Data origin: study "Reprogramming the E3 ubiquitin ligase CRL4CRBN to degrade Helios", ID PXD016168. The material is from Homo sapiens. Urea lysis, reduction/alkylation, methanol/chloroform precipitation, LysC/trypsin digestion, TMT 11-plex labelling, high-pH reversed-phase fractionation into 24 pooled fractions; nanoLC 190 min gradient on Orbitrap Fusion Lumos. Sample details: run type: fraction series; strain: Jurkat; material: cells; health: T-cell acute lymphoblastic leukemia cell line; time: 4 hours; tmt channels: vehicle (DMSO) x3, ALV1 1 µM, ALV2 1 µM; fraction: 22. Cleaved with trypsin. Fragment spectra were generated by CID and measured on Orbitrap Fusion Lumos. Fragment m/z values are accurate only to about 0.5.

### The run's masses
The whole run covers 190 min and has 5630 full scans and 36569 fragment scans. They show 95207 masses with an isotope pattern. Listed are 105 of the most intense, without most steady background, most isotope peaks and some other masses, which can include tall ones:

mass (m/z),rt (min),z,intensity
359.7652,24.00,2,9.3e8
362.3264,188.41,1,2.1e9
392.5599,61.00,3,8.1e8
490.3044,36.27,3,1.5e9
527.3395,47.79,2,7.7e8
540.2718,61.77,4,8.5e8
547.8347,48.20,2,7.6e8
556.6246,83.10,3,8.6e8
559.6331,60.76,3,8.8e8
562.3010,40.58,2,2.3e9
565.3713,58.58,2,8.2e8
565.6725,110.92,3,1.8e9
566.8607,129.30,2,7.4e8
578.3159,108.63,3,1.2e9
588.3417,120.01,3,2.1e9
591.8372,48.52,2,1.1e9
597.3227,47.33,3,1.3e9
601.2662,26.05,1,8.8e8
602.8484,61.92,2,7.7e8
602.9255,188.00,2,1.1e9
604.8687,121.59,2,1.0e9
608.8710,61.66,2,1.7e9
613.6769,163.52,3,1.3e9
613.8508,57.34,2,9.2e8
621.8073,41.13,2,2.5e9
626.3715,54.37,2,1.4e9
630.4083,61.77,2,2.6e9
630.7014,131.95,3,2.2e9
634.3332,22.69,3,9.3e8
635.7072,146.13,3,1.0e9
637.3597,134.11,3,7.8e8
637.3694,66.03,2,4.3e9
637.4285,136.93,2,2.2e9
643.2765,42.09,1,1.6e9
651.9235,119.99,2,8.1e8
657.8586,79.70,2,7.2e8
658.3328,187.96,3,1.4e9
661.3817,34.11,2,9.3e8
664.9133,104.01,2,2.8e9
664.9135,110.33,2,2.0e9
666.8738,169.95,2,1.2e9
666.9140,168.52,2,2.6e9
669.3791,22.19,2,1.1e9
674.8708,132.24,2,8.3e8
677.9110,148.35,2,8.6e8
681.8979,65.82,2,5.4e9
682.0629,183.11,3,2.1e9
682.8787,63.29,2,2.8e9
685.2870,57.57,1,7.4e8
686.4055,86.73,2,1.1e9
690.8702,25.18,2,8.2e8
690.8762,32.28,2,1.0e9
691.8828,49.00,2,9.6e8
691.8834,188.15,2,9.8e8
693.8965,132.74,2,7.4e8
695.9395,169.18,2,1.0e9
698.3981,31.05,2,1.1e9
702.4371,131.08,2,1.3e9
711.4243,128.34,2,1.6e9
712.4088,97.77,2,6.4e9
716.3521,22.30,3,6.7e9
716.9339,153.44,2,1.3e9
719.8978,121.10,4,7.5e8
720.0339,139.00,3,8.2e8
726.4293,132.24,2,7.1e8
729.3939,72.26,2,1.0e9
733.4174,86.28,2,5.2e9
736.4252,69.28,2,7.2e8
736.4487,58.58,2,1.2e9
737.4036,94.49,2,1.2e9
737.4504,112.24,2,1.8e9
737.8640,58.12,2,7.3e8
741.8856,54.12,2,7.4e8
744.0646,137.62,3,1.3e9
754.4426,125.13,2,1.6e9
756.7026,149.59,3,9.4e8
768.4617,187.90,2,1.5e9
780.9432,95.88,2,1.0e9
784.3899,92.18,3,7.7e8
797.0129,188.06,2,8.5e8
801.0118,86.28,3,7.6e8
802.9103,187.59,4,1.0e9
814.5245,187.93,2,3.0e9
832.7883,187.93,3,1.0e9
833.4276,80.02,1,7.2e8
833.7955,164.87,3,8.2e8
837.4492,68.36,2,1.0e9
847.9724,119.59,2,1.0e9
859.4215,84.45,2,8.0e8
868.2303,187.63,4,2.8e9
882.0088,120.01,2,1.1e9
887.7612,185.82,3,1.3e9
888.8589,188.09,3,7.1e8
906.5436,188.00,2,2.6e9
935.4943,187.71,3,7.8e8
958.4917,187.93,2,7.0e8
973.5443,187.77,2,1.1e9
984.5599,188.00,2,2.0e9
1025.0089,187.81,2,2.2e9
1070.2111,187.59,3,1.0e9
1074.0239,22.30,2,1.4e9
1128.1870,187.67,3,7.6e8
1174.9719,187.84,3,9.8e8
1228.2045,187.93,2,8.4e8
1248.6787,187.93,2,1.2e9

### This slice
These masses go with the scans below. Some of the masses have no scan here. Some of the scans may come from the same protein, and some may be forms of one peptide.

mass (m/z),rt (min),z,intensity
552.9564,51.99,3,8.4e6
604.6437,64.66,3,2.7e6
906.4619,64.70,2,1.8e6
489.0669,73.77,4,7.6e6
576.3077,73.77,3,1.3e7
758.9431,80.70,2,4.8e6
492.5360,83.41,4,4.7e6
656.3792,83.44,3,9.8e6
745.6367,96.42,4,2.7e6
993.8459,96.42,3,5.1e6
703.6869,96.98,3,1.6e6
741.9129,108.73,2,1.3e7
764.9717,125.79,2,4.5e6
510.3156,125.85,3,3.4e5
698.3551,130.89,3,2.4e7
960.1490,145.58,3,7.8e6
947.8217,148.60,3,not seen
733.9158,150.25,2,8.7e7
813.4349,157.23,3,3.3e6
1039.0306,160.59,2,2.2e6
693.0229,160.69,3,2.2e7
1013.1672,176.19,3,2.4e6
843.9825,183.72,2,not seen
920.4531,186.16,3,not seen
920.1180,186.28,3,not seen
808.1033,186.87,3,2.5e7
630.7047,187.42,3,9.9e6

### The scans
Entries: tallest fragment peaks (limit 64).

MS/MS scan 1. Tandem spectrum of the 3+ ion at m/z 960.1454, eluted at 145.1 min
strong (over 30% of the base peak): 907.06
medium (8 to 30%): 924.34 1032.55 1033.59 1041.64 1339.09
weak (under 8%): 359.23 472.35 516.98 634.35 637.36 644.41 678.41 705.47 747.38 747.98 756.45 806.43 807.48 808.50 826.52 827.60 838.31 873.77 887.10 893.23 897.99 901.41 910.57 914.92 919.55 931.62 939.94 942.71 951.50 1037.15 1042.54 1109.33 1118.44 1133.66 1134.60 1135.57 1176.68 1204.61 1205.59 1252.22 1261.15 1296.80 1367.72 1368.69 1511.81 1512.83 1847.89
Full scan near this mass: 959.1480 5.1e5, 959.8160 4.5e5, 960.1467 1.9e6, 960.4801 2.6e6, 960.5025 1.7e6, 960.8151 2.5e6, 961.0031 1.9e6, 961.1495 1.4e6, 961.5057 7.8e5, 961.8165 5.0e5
First choice: (tmt)-AEPWLSQPASGSAYATPGAYGDIRPS
Estimated probability: 0.99
Competing matches: none
Source protein: LEM domain-containing protein 2 (LEMD2, Q8NC56)
Peak annotations: 807.48 is y7; 1032.55 is y10; 1133.66 is y11; 1367.72 is y13; 826.52 is b5; 1041.64 is b7; 1511.81 is b13; 838.31 is b14++; 873.77 is b15++; 924.34 is b16++; 1339.09 is b24++; 827.60 is b5 isotope; 1033.59 is y10 isotope; 1042.54 is b7 isotope; 1134.60 is y11 isotope; 1368.69 is y13 isotope; 1512.83 is b13 isotope

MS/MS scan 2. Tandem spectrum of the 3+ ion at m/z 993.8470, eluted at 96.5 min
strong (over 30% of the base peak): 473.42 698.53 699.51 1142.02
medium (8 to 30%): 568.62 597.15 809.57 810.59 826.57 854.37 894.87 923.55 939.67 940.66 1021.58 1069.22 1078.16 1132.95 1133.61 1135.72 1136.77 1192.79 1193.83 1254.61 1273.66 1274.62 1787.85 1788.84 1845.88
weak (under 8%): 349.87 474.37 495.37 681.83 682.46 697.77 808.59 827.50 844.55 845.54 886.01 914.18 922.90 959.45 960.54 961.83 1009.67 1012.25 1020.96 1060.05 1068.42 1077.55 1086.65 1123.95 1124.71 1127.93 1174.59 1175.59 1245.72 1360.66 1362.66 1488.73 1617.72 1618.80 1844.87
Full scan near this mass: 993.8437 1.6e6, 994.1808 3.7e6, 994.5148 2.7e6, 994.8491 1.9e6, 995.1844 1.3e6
First choice: TREDNDLDSQVSQEGLGPVLQPQPK(tmt)
Estimated probability: 0.99
Competing matches: none
Source protein: HCLS1-associated protein X-1 (HAX1, O00165)
Peak annotations: 473.42 is y2; 698.53 is y4; 349.87 is y4++; 826.57 is y5; 939.67 is y6; 1135.72 is y8; 568.62 is y8++; 1192.79 is y9; 597.15 is y9++; 854.37 is y14++; 844.55 is b7; 959.45 is b8; 1174.59 is b10; 1273.66 is b11; 1360.66 is b12; 1488.73 is b13; 1617.72 is b14; 1787.85 is b16; 1844.87 is b17; 922.90 is b17++; 1020.96 is b19++; 1077.55 is b20++; 1142.02 is b21++; 808.59 is y5-H2O; 914.18 is b17-H2O++; 809.57 is b14++ or y5-NH3; 894.87 is b16++ or y15-H2O++; 1132.95 is b21-H2O++ or b21-NH3++; 474.37 is y2 isotope; 699.51 is y4 isotope; 845.54 is b7 isotope; 940.66 is y6 isotope; 960.54 is b8 isotope; 1136.77 is y8 isotope; 1175.59 is b10 isotope; 1193.83 is y9 isotope; 1274.62 is b11 isotope; 1618.80 is b14 isotope

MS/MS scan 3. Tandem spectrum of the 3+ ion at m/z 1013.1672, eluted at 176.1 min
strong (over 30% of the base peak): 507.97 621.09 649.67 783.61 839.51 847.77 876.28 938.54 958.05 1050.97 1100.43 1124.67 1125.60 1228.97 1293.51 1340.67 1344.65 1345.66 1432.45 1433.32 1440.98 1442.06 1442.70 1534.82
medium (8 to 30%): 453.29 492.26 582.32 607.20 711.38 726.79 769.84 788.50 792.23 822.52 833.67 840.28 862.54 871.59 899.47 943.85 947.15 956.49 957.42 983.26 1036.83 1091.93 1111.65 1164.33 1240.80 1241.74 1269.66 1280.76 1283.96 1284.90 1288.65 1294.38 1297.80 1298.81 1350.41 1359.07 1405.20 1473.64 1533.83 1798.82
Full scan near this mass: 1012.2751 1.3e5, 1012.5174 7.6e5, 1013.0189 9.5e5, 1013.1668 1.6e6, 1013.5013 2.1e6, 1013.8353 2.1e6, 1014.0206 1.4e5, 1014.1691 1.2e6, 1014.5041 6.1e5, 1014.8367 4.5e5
First choice: (tmt)-ELC(cam)RPEILGPGNQGYWVQEEMFR
Estimated probability: 0.99
Competing matches: none
Source protein: Chromodomain-helicase-DNA-binding protein 6 (CHD6, Q8TD26)
Peak annotations: 453.29 is y3; 582.32 is y4; 711.38 is y5; 839.51 is y6; 938.54 is y7; 1124.67 is y8; 1344.65 is y10; 899.47 is y15++; 1283.96 is y21++; 788.50 is b4; 507.97 is b6++; 1240.80 is b8; 621.09 is b8++; 1297.80 is b9; 649.67 is b9++; 726.79 is b11++; 783.61 is b12++; 847.77 is b13++; 876.28 is b14++; 957.42 is b15++; 1050.97 is b16++; 1100.43 is b17++; 1164.33 is b18++; 1228.97 is b19++; 1293.51 is b20++; 1359.07 is b21++; 1432.45 is b22++; 1269.66 is y9-H2O; 947.15 is y16-H2O++; 1280.76 is b9-NH3; 822.52 is y13++ or y6-NH3; 1241.74 is b8 isotope; 1298.81 is b9 isotope

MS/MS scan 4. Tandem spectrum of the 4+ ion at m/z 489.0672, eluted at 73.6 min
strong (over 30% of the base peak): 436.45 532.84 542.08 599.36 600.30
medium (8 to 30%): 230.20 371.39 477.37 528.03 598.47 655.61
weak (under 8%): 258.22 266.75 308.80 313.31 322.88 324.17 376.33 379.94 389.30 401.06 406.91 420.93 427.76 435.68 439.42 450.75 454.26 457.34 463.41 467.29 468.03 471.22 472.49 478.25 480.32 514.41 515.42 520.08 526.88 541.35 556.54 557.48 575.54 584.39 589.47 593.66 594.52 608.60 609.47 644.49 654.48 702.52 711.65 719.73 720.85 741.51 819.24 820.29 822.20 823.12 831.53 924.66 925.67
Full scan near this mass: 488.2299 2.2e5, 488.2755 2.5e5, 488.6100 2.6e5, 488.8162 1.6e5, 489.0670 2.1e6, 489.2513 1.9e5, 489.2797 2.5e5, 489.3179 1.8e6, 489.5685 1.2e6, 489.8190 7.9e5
First choice: (tmt)-GK(tmt)PVLELPERK(tmt)
Estimated probability: 0.99
Competing matches: none
Source protein: Helicase-like transcription factor (HLTF, Q14527)
Peak annotations: 376.33 is y1; 266.75 is y2++; 436.45 is y5++; 655.61 is y9++; 644.49 is b2; 371.39 is b3++; 420.93 is b4++; 477.37 is b5++; 542.08 is b6++; 598.47 is b7++; 711.65 is b9++; 532.84 is b6-H2O++ or y2

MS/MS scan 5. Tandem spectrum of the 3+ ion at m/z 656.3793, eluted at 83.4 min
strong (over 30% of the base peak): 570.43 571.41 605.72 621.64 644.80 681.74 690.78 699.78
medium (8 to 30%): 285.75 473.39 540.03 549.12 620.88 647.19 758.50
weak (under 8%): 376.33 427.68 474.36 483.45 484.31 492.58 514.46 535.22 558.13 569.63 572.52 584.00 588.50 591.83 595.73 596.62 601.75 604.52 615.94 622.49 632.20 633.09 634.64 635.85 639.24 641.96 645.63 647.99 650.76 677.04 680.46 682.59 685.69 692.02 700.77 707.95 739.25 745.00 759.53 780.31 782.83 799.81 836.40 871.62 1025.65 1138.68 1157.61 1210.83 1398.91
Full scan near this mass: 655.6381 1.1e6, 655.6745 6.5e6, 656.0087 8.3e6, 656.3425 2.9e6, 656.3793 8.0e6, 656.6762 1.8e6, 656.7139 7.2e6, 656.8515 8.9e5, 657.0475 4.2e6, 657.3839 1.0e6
First choice: (tmt)-HLAESESLLTSPPK(tmt)
Estimated probability: 0.98
Competing matches: none
Source protein: E3 ubiquitin-protein ligase TRIP12 (TRIP12, Q14669)
Peak annotations: 376.33 is y1; 473.39 is y2; 570.43 is y3; 285.75 is y3++; 758.50 is y5; 644.80 is y10++; 549.12 is b8++; 605.72 is b9++; 699.78 is b11++; 1398.91 is y11-H2O; 483.45 is b7-H2O++; 540.03 is b8-H2O++; 647.19 is b10-H2O++; 474.36 is y2 isotope; 571.41 is y3 isotope

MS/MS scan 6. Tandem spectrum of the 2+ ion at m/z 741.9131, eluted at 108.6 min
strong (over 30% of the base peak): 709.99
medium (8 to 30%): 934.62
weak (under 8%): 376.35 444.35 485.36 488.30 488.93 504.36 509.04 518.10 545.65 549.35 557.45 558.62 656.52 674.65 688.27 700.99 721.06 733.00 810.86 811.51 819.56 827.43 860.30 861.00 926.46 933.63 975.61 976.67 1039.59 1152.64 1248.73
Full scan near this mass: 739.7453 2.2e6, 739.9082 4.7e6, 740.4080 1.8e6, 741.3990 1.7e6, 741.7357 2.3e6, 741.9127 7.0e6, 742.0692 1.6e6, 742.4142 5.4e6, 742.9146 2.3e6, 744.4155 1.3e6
First choice: (tmt)-TLLVYDM(ox)NLR
Estimated probability: 0.90
Competing matches: none
Source protein: THO complex subunit 7 (THOC7, Q6I9Y2)
Peak annotations: 549.35 is y4; 557.45 is b3; 656.52 is b4; 819.56 is b5; 934.62 is b6; 733.00 is precursor-H2O++

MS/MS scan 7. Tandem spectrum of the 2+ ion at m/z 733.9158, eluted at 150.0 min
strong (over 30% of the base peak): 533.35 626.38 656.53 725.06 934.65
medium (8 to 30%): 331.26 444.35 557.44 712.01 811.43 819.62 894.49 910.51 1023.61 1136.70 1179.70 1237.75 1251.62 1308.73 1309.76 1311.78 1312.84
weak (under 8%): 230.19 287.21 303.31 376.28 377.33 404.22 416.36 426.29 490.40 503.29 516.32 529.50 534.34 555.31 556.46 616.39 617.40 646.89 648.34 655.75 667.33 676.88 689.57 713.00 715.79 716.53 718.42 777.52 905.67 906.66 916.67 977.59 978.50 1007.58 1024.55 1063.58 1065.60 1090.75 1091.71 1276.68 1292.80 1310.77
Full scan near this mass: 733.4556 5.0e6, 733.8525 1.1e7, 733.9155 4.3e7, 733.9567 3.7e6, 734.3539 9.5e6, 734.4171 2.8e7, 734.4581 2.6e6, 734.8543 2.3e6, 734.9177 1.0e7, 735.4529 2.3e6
Against scan 6, this peptide measures about 15.99 Da lighter. Shared peaks include scan 6's b3, b4, b5 and b6. Shifted by that mass: that scan's y4 to 533.35.
First choice: (tmt)-TLLVYDMNLR
Estimated probability: 0.99
Competing matches: none
Source protein: THO complex subunit 7 (THOC7, Q6I9Y2)
Peak annotations: 533.35 is y4; 648.34 is y5; 811.43 is y6; 910.51 is y7; 1023.61 is y8; 1136.70 is y9; 331.26 is b1; 444.35 is b2; 557.44 is b3; 656.53 is b4; 819.62 is b5; 934.65 is b6; 1065.60 is b7; 1179.70 is b8; 1292.80 is b9; 516.32 is y4-NH3; 426.29 is b2-H2O; 916.67 is b6-H2O; 303.31 is a1; 416.36 is a2; 529.50 is a3; 906.66 is a6; 725.06 is precursor-H2O++; 534.34 is y4 isotope; 1024.55 is y8 isotope

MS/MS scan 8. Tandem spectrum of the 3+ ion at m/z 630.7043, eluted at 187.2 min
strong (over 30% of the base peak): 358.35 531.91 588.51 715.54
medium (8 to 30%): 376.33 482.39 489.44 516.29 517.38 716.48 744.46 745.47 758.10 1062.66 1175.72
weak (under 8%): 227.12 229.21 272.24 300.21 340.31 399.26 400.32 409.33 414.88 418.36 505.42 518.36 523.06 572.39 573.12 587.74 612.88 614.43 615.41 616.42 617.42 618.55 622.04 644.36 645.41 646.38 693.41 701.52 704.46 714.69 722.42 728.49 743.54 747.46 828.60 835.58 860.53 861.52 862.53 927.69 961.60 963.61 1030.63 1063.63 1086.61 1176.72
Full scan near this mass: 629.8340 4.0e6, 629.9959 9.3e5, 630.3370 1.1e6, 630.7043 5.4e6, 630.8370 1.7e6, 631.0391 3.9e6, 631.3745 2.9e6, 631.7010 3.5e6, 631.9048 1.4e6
First choice: (tmt)-EFESLQVLPEIK(tmt)
Estimated probability: 0.99
Competing matches: none
Source protein: Chromodomain-helicase-DNA-binding protein 6 (CHD6, Q8TD26)
Peak annotations: 376.33 is y1; 489.44 is y2; 618.55 is y3; 715.54 is y4; 828.60 is y5; 414.88 is y5++; 927.69 is y6; 418.36 is b5++; 963.61 is b6; 482.39 is b6++; 1062.66 is b7; 531.91 is b7++; 1175.72 is b8; 588.51 is b8++; 758.10 is b11++; 358.35 is y1-H2O or y4++; 716.48 is y4 isotope; 1063.63 is b7 isotope; 1176.72 is b8 isotope

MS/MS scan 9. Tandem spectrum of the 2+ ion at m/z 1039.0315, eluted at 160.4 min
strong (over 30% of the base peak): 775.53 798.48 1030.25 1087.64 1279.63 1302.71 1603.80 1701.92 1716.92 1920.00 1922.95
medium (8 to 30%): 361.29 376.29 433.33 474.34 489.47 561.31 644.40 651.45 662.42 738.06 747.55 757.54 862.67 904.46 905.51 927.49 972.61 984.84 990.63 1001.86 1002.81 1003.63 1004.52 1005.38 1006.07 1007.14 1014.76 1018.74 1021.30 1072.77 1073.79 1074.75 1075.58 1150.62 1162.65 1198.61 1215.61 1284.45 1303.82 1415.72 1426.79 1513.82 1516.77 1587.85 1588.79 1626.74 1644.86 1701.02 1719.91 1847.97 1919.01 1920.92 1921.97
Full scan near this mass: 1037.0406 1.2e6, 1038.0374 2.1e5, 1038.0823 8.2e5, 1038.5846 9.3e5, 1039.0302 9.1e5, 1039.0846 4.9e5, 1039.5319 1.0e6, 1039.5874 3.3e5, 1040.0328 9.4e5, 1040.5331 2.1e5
First choice: (tmt)-MLSTLSQC(cam)EFSMGK(tmt)
Estimated probability: 0.99
Competing matches: none
Source protein: THO complex subunit 7 (THOC7, Q6I9Y2)
Peak annotations: 376.29 is y1; 433.33 is y2; 651.45 is y4; 798.48 is y5; 927.49 is y6; 1087.64 is y7; 1215.61 is y8; 1302.71 is y9; 1415.72 is y10; 1516.77 is y11; 1603.80 is y12; 1716.92 is y13; 361.29 is b1; 474.34 is b2; 561.31 is b3; 662.42 is b4; 775.53 is b5; 862.67 is b6; 990.63 is b7; 1150.62 is b8; 1279.63 is b9; 1426.79 is b10; 1513.82 is b11; 1644.86 is b12; 1701.92 is b13; 1198.61 is y8-NH3; 644.40 is b4-H2O; 757.54 is b5-H2O; 972.61 is b7-H2O; 1626.74 is b12-H2O; 747.55 is a5; 1030.25 is precursor-H2O++; 1303.82 is y9 isotope

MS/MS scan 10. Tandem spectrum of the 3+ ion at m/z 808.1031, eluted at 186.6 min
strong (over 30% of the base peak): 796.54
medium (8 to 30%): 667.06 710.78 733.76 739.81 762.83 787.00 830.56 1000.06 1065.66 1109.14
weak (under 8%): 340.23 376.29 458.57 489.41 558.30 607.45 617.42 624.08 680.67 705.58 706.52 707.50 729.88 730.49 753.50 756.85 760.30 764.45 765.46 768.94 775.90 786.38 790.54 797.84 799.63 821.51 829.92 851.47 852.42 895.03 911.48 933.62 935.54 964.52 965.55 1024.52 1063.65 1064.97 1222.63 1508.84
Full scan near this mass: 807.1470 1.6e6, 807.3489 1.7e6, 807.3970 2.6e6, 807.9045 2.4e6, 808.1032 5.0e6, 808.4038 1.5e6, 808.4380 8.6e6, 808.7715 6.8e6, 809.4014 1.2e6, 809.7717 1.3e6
First choice: (tmt)-QEAK(tmt)PEAFVLSPLEMSST
Estimated probability: 0.99
Competing matches: none
Source protein: Mediator of DNA damage checkpoint protein 1 (MDC1, Q14676)
Peak annotations: 667.06 is y6; 764.45 is y7; 851.47 is y8; 964.52 is y9; 458.57 is b4++; 680.67 is b8++; 729.88 is b9++; 786.38 is b10++; 829.92 is b11++; 935.54 is b13++; 1000.06 is b14++; 1064.97 is b15++; 765.46 is y7 isotope; 852.42 is y8 isotope

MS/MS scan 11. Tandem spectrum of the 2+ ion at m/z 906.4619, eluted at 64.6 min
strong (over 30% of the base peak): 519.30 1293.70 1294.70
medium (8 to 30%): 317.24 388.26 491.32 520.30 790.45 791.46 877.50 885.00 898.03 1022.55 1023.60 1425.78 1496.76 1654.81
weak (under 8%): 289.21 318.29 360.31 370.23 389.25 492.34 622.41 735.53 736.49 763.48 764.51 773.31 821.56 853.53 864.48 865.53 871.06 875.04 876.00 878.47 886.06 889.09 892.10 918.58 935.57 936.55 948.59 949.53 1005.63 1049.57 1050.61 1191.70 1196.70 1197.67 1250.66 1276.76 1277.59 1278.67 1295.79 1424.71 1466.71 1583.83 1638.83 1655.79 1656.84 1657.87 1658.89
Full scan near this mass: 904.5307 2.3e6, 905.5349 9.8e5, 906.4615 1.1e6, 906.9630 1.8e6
First choice: (tmt)-SAMPFTASPASSTTAR
Estimated probability: 0.99
Competing matches: none
Source protein: PDZ and LIM domain protein 1 (PDLIM1, O00151)
Peak annotations: 622.41 is y6; 790.45 is y8; 877.50 is y9; 948.59 is y10; 1049.57 is y11; 1196.70 is y12; 1293.70 is y13; 1424.71 is y14; 317.24 is b1; 388.26 is b2; 519.30 is b3; 763.48 is b5; 864.48 is b6; 935.57 is b7; 1022.55 is b8; 1276.76 is y13-NH3; 370.23 is b2-H2O; 289.21 is a1; 360.31 is a2; 491.32 is a3; 735.53 is a5; 389.25 is b2 isotope; 520.30 is b3 isotope; 878.47 is y9 isotope

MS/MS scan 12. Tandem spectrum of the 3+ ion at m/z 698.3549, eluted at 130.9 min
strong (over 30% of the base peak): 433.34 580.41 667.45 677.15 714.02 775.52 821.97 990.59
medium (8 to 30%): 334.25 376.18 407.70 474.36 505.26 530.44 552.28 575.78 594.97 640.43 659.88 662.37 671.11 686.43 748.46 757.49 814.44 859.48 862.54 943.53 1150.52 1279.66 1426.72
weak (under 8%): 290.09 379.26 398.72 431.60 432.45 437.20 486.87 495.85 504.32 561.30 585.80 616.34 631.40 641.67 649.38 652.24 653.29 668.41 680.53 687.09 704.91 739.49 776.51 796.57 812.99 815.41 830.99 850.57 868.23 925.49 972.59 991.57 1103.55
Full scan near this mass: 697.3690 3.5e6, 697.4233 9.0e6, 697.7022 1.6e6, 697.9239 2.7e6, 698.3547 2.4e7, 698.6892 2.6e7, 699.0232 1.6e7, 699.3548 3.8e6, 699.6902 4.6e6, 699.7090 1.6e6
Against scan 9, the neutral mass is about 15.99 Da heavier. Recurring here: that scan's b5, b6, b7, b8, b9, b10, y1 and y2. Shifted by that mass: that scan's y4 to 667.45, y5 to 814.44, y6 to 943.53, y7 to 1103.55.
First choice: (tmt)-MLSTLSQC(cam)EFSM(ox)GK(tmt)
Estimated probability: 0.99
Competing matches: none
Source protein: THO complex subunit 7 (THOC7, Q6I9Y2)
Peak annotations: 376.18 is y1; 433.34 is y2; 580.41 is y3; 667.45 is y4; 334.25 is y4++; 814.44 is y5; 407.70 is y5++; 943.53 is y6; 1103.55 is y7; 552.28 is y7++; 616.34 is y8++; 659.88 is y9++; 474.36 is b2; 561.30 is b3; 662.37 is b4; 775.52 is b5; 862.54 is b6; 990.59 is b7; 495.85 is b7++; 1150.52 is b8; 575.78 is b8++; 1279.66 is b9; 640.43 is b9++; 1426.72 is b10; 714.02 is b10++; 830.99 is b12++; 859.48 is b13++; 649.38 is y4-H2O; 925.49 is y6-H2O; 972.59 is b7-H2O; 486.87 is b7-H2O++; 631.40 is b9-H2O++; 704.91 is b10-H2O++; 748.46 is b11-H2O++; 821.97 is b12-H2O++; 850.57 is b13-H2O++; 757.49 is b5-H2O or b11++; 668.41 is y4 isotope; 776.51 is b5 isotope; 815.41 is y5 isotope; 991.57 is b7 isotope

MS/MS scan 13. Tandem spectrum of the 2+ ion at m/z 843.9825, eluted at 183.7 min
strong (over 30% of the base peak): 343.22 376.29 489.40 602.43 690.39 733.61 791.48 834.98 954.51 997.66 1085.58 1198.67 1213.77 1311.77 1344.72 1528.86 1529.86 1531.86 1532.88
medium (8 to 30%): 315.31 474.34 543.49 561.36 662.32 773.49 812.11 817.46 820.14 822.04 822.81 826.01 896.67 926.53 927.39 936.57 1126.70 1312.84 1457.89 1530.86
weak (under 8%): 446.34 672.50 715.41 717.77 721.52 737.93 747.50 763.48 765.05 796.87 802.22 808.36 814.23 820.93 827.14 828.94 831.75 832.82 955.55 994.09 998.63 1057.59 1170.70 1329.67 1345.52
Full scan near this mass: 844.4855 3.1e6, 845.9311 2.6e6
First choice: (tmt)-IMSETYMLIK(tmt)
Estimated probability: 0.99
Competing matches: none
Source protein: Calcineurin-binding protein cabin-1 (CABIN1, Q9Y6J0)
Peak annotations: 376.29 is y1; 489.40 is y2; 602.43 is y3; 733.61 is y4; 896.67 is y5; 997.66 is y6; 1126.70 is y7; 1213.77 is y8; 1344.72 is y9; 343.22 is b1; 474.34 is b2; 561.36 is b3; 690.39 is b4; 791.48 is b5; 954.51 is b6; 1085.58 is b7; 1198.67 is b8; 1311.77 is b9; 543.49 is b3-H2O; 672.50 is b4-H2O; 773.49 is b5-H2O; 936.57 is b6-H2O; 315.31 is a1; 446.34 is a2; 662.32 is a4; 763.48 is a5; 926.53 is a6; 1057.59 is a7; 1170.70 is a8; 834.98 is precursor-H2O++; 955.55 is b6 isotope; 998.63 is y6 isotope; 1312.84 is b9 isotope

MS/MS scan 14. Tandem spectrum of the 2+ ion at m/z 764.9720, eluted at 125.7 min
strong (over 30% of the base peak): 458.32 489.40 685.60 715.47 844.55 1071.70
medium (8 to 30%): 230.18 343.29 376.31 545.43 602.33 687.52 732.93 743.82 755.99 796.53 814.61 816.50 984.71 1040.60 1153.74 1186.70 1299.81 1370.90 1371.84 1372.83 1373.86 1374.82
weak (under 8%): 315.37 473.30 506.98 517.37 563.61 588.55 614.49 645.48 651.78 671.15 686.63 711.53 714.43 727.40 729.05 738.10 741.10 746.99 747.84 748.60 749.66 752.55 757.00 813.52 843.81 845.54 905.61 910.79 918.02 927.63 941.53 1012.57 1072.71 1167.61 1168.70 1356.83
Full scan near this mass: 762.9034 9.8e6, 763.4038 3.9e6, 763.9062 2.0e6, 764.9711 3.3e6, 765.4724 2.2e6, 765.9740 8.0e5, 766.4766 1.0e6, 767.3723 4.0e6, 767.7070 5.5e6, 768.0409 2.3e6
First choice: (tmt)-LDSGIEPVLK(tmt)
Estimated probability: 0.99
Competing matches: none
Source protein: Breast cancer type 2 susceptibility protein (BRCA2, P51587)
Peak annotations: 376.31 is y1; 489.40 is y2; 588.55 is y3; 685.60 is y4; 814.61 is y5; 927.63 is y6; 984.71 is y7; 1071.70 is y8; 1186.70 is y9; 343.29 is b1; 458.32 is b2; 545.43 is b3; 602.33 is b4; 715.47 is b5; 844.55 is b6; 941.53 is b7; 1040.60 is b8; 1153.74 is b9; 796.53 is y5-H2O; 1168.70 is y9-H2O; 315.37 is a1; 517.37 is a3; 816.50 is a6; 1012.57 is a8; 755.99 is precursor-H2O++; 686.63 is y4 isotope; 845.54 is b6 isotope; 1072.71 is y8 isotope

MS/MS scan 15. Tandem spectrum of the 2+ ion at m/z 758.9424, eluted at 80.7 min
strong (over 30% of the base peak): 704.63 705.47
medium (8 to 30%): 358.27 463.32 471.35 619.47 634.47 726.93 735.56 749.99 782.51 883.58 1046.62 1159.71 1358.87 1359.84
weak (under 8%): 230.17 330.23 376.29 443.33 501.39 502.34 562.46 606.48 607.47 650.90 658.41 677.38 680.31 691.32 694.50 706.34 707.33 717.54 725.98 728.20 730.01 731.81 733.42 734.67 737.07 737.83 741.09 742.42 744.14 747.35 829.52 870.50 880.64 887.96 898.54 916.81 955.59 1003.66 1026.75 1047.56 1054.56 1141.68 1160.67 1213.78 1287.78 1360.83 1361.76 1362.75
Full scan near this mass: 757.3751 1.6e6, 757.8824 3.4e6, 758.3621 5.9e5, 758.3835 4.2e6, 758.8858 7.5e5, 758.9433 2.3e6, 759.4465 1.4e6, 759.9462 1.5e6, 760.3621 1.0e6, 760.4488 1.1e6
First choice: (tmt)-QLYTYGVSK(tmt)
Estimated probability: 0.99
Competing matches: none
Source protein: Breast cancer type 2 susceptibility protein (BRCA2, P51587)
Peak annotations: 376.29 is y1; 463.32 is y2; 562.46 is y3; 619.47 is y4; 782.51 is y5; 883.58 is y6; 1046.62 is y7; 1159.71 is y8; 358.27 is b1; 471.35 is b2; 634.47 is b3; 735.56 is b4; 898.54 is b5; 955.59 is b6; 1054.56 is b7; 880.64 is b5-H2O; 330.23 is a1; 443.33 is a2; 606.48 is a3; 749.99 is precursor-H2O++; 1047.56 is y7 isotope; 1160.67 is y8 isotope

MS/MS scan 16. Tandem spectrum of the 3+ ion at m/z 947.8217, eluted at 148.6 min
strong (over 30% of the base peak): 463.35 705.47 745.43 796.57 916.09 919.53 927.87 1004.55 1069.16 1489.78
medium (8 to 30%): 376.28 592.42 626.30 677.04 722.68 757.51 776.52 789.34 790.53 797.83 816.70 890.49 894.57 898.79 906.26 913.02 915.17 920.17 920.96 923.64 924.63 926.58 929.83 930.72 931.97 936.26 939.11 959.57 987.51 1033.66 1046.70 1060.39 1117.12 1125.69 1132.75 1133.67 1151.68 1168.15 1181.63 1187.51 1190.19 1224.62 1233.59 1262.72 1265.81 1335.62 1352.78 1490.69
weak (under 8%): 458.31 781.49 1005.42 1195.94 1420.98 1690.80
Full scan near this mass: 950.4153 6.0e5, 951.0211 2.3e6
First choice: (tmt)-NNPAGLYSSENISNFNNALESK(tmt)
Estimated probability: 0.99
Competing matches: none
Source protein: PDZ and LIM domain protein 1 (PDLIM1, O00151)
Peak annotations: 376.28 is y1; 463.35 is y2; 592.42 is y3; 705.47 is y4; 776.52 is y5; 890.49 is y6; 1004.55 is y7; 1151.68 is y8; 1265.81 is y9; 1352.78 is y10; 677.04 is y10++; 898.79 is y14++; 458.31 is b2; 626.30 is b4; 796.57 is b6; 959.57 is b7; 1046.70 is b8; 1262.72 is b10; 1489.78 is b12; 745.43 is b12++; 789.34 is b13++; 1690.80 is b14; 919.53 is b15++; 1033.66 is b17++; 1069.16 is b18++; 1125.69 is b19++; 1190.19 is b20++; 1233.59 is b21++; 987.51 is y7-NH3; 1335.62 is y10-NH3; 781.49 is y12-H2O++; 1224.62 is b21-H2O++; 1005.42 is y7 isotope; 1490.69 is b12 isotope

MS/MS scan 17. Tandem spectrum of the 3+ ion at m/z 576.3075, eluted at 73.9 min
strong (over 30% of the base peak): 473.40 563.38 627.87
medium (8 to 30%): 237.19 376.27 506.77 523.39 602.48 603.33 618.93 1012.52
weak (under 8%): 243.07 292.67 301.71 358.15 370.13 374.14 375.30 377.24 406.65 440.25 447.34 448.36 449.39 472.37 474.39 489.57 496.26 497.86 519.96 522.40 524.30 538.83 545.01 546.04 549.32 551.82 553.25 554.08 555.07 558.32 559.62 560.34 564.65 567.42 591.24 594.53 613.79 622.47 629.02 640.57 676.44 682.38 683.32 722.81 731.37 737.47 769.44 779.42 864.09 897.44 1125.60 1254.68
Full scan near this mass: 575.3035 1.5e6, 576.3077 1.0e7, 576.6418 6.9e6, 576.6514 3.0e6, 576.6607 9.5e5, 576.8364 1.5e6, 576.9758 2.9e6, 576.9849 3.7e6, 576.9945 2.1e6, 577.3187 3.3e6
First choice: no confident match

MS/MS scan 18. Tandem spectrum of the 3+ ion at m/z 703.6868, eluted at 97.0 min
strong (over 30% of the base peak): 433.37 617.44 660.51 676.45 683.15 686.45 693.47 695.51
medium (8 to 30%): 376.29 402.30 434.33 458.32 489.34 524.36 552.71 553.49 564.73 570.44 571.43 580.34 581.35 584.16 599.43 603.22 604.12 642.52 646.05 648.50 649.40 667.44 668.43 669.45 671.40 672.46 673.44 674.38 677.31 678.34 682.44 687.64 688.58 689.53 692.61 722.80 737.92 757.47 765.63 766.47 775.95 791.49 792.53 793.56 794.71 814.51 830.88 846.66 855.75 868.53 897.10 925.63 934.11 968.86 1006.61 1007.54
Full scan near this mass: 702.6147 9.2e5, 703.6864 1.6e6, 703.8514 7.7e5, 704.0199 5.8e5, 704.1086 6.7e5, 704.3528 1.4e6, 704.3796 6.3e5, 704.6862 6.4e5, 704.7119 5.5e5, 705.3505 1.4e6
Compared with scan 12, the neutral mass is about 16.00 Da heavier. The peaks in common include scan 12's y1, y2, y3, y4 and y5. Shifted by that mass, divided by the ion's charge: that scan's b5 to 791.49, b7 to 1006.61, b9++ to 648.50.
First choice: (tmt)-M(ox)LSTLSQC(cam)EFSM(ox)GK(tmt)
Estimated probability: 0.99
Competing matches: none
Source protein: THO complex subunit 7 (THOC7, Q6I9Y2)
Peak annotations: 376.29 is y1; 433.37 is y2; 580.34 is y3; 667.44 is y4; 814.51 is y5; 791.49 is b5; 1006.61 is b7; 648.50 is b9++; 765.63 is b11++; 649.40 is y4-H2O; 434.33 is y2 isotope

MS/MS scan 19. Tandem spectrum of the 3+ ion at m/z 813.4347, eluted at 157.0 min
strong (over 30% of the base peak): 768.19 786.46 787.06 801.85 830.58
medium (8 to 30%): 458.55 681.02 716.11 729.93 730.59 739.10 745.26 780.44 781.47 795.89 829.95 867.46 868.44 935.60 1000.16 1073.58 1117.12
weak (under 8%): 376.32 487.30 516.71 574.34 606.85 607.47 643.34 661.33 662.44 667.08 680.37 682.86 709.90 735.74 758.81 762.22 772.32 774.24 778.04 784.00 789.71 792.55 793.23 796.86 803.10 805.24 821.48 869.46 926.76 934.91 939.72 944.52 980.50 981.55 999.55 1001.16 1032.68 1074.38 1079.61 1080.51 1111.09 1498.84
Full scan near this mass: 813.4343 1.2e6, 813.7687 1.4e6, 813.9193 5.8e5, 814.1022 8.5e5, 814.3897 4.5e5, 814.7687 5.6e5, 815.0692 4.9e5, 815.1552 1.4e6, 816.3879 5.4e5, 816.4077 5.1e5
Compared with scan 10, the neutral mass is about 15.99 Da heavier. Recurring here: scan 10's b4++, b8++, b9++, b10++ and b11++. Moved by the same mass: scan 10's y7 to 780.44, y8 to 867.46, y9 to 980.50.
First choice: (tmt)-QEAK(tmt)PEAFVLSPLEM(ox)SST
Estimated probability: 0.99
Competing matches: none
Source protein: Mediator of DNA damage checkpoint protein 1 (MDC1, Q14676)
Peak annotations: 780.44 is y7; 867.46 is y8; 980.50 is y9; 1079.61 is y10; 487.30 is b2; 458.55 is b4++; 606.85 is b7++; 680.37 is b8++; 729.93 is b9++; 786.46 is b10++; 829.95 is b11++; 999.55 is b14++; 1073.58 is b15++; 781.47 is y7 isotope; 868.44 is y8 isotope; 981.55 is y9 isotope; 1080.51 is y10 isotope

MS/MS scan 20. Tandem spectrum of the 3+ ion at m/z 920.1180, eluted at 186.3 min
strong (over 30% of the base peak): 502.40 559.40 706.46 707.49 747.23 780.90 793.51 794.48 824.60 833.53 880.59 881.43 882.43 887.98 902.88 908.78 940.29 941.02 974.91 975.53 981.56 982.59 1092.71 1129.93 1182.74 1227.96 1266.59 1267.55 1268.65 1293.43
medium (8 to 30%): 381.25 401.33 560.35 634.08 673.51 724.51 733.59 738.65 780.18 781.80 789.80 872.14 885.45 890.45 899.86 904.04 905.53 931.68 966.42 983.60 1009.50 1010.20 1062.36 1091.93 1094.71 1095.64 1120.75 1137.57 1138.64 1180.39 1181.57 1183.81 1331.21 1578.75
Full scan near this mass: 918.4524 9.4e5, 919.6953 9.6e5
First choice: (tmt)-SC(cam)SQNDSEEPTLSLTSSFGTILR
Estimated probability: 0.99
Competing matches: none
Source protein: Breast cancer type 2 susceptibility protein (BRCA2, P51587)
Peak annotations: 401.33 is y3; 502.40 is y4; 559.40 is y5; 706.46 is y6; 793.51 is y7; 880.59 is y8; 981.56 is y9; 1094.71 is y10; 1181.57 is y11; 747.23 is y14++; 1137.57 is b8; 1266.59 is b9; 789.80 is b12++; 940.29 is b15++; 560.35 is y5 isotope

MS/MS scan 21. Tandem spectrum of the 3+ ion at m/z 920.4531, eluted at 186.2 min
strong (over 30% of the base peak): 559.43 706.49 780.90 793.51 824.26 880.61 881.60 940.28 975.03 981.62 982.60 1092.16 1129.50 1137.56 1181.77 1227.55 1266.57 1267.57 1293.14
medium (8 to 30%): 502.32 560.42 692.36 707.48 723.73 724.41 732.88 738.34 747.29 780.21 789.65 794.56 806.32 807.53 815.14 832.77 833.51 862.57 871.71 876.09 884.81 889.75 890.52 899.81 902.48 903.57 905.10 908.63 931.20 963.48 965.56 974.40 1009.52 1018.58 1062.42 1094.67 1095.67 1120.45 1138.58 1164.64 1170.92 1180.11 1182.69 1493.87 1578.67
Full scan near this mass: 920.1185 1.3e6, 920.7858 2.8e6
First choice: (tmt)-SC(cam)SQNDSEEPTLSLTSSFGTILR via the M+1 peak
Estimated probability: 0.75
Competing matches: (tmt)-SC(cam)SQN(deam)DSEEPTLSLTSSFGTILR (0.20)
Source protein: Breast cancer type 2 susceptibility protein (BRCA2, P51587)
Peak annotations, assuming the first: 502.32 is y4; 559.43 is y5; 706.49 is y6; 793.51 is y7; 880.61 is y8; 981.62 is y9; 1094.67 is y10; 1181.77 is y11; 747.29 is y14++; 876.09 is y16++; 692.36 is b4; 806.32 is b5; 1137.56 is b8; 1266.57 is b9; 732.88 is b11++; 789.65 is b12++; 889.75 is b14++; 940.28 is b15++; 1129.50 is b19++; 862.57 is y8-H2O; 931.20 is b15-H2O++; 707.48 is y6 isotope; 794.56 is y7 isotope; 881.60 is y8 isotope; 982.60 is y9 isotope; 1095.67 is y10 isotope; 1138.58 is b8 isotope; 1182.69 is y11 isotope; 1267.57 is b9 isotope

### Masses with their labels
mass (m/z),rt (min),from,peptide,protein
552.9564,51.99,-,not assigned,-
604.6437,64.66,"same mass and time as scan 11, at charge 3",(tmt)-SAMPFTASPASSTTAR,PDLIM1
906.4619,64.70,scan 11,(tmt)-SAMPFTASPASSTTAR,PDLIM1
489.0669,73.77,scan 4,(tmt)-GK(tmt)PVLELPERK(tmt),HLTF
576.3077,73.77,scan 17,not assigned,-
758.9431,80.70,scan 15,(tmt)-QLYTYGVSK(tmt),BRCA2
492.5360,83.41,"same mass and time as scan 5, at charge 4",(tmt)-HLAESESLLTSPPK(tmt),TRIP12
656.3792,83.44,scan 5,(tmt)-HLAESESLLTSPPK(tmt),TRIP12
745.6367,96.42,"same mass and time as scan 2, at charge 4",TREDNDLDSQVSQEGLGPVLQPQPK(tmt),HAX1
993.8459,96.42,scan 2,TREDNDLDSQVSQEGLGPVLQPQPK(tmt),HAX1
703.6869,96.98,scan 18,(tmt)-M(ox)LSTLSQC(cam)EFSM(ox)GK(tmt),THOC7
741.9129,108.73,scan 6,(tmt)-TLLVYDM(ox)NLR,THOC7
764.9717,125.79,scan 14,(tmt)-LDSGIEPVLK(tmt),BRCA2
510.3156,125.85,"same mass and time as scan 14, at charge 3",(tmt)-LDSGIEPVLK(tmt),BRCA2
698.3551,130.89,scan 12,(tmt)-MLSTLSQC(cam)EFSM(ox)GK(tmt),THOC7
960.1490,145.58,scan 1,(tmt)-AEPWLSQPASGSAYATPGAYGDIRPS,LEMD2
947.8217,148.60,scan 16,(tmt)-NNPAGLYSSENISNFNNALESK(tmt),PDLIM1
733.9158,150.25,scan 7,(tmt)-TLLVYDMNLR,THOC7
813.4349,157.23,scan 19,(tmt)-QEAK(tmt)PEAFVLSPLEM(ox)SST,MDC1
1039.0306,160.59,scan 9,(tmt)-MLSTLSQC(cam)EFSMGK(tmt),THOC7
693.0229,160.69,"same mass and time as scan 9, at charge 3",(tmt)-MLSTLSQC(cam)EFSMGK(tmt),THOC7
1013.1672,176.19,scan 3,(tmt)-ELC(cam)RPEILGPGNQGYWVQEEMFR,CHD6
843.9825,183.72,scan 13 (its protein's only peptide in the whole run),(tmt)-IMSETYMLIK(tmt),CABIN1 (rests on one peptide)
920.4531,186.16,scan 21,(tmt)-SC(cam)SQNDSEEPTLSLTSSFGTILR via the M+1 peak (uncertain),BRCA2
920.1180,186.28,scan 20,(tmt)-SC(cam)SQNDSEEPTLSLTSSFGTILR,BRCA2
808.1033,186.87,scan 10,(tmt)-QEAK(tmt)PEAFVLSPLEMSST,MDC1
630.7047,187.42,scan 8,(tmt)-EFESLQVLPEIK(tmt),CHD6

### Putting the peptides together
- Scans 3 and 8: 2 peptides of Chromodomain-helicase-DNA-binding protein 6 (CHD6, Q8TD26). These scans cover residues 425-436 and 1412-1434 of its 2715 residues.
- Scans 6, 7, 9, 12 and 18: 2 peptides of THO complex subunit 7 (THOC7, Q6I9Y2). These scans cover residues 53-76 of its 204 residues.
- Scans 11 and 16: 2 peptides of PDZ and LIM domain protein 1 (PDLIM1, O00151). These scans cover residues 123-138 and 145-166 of its 329 residues.
- Scans 14, 15, 20 and 21: 3 peptides of Breast cancer type 2 susceptibility protein (BRCA2, P51587). These scans cover residues 646-668, 1768-1777 and 2539-2547 of its 3418 residues.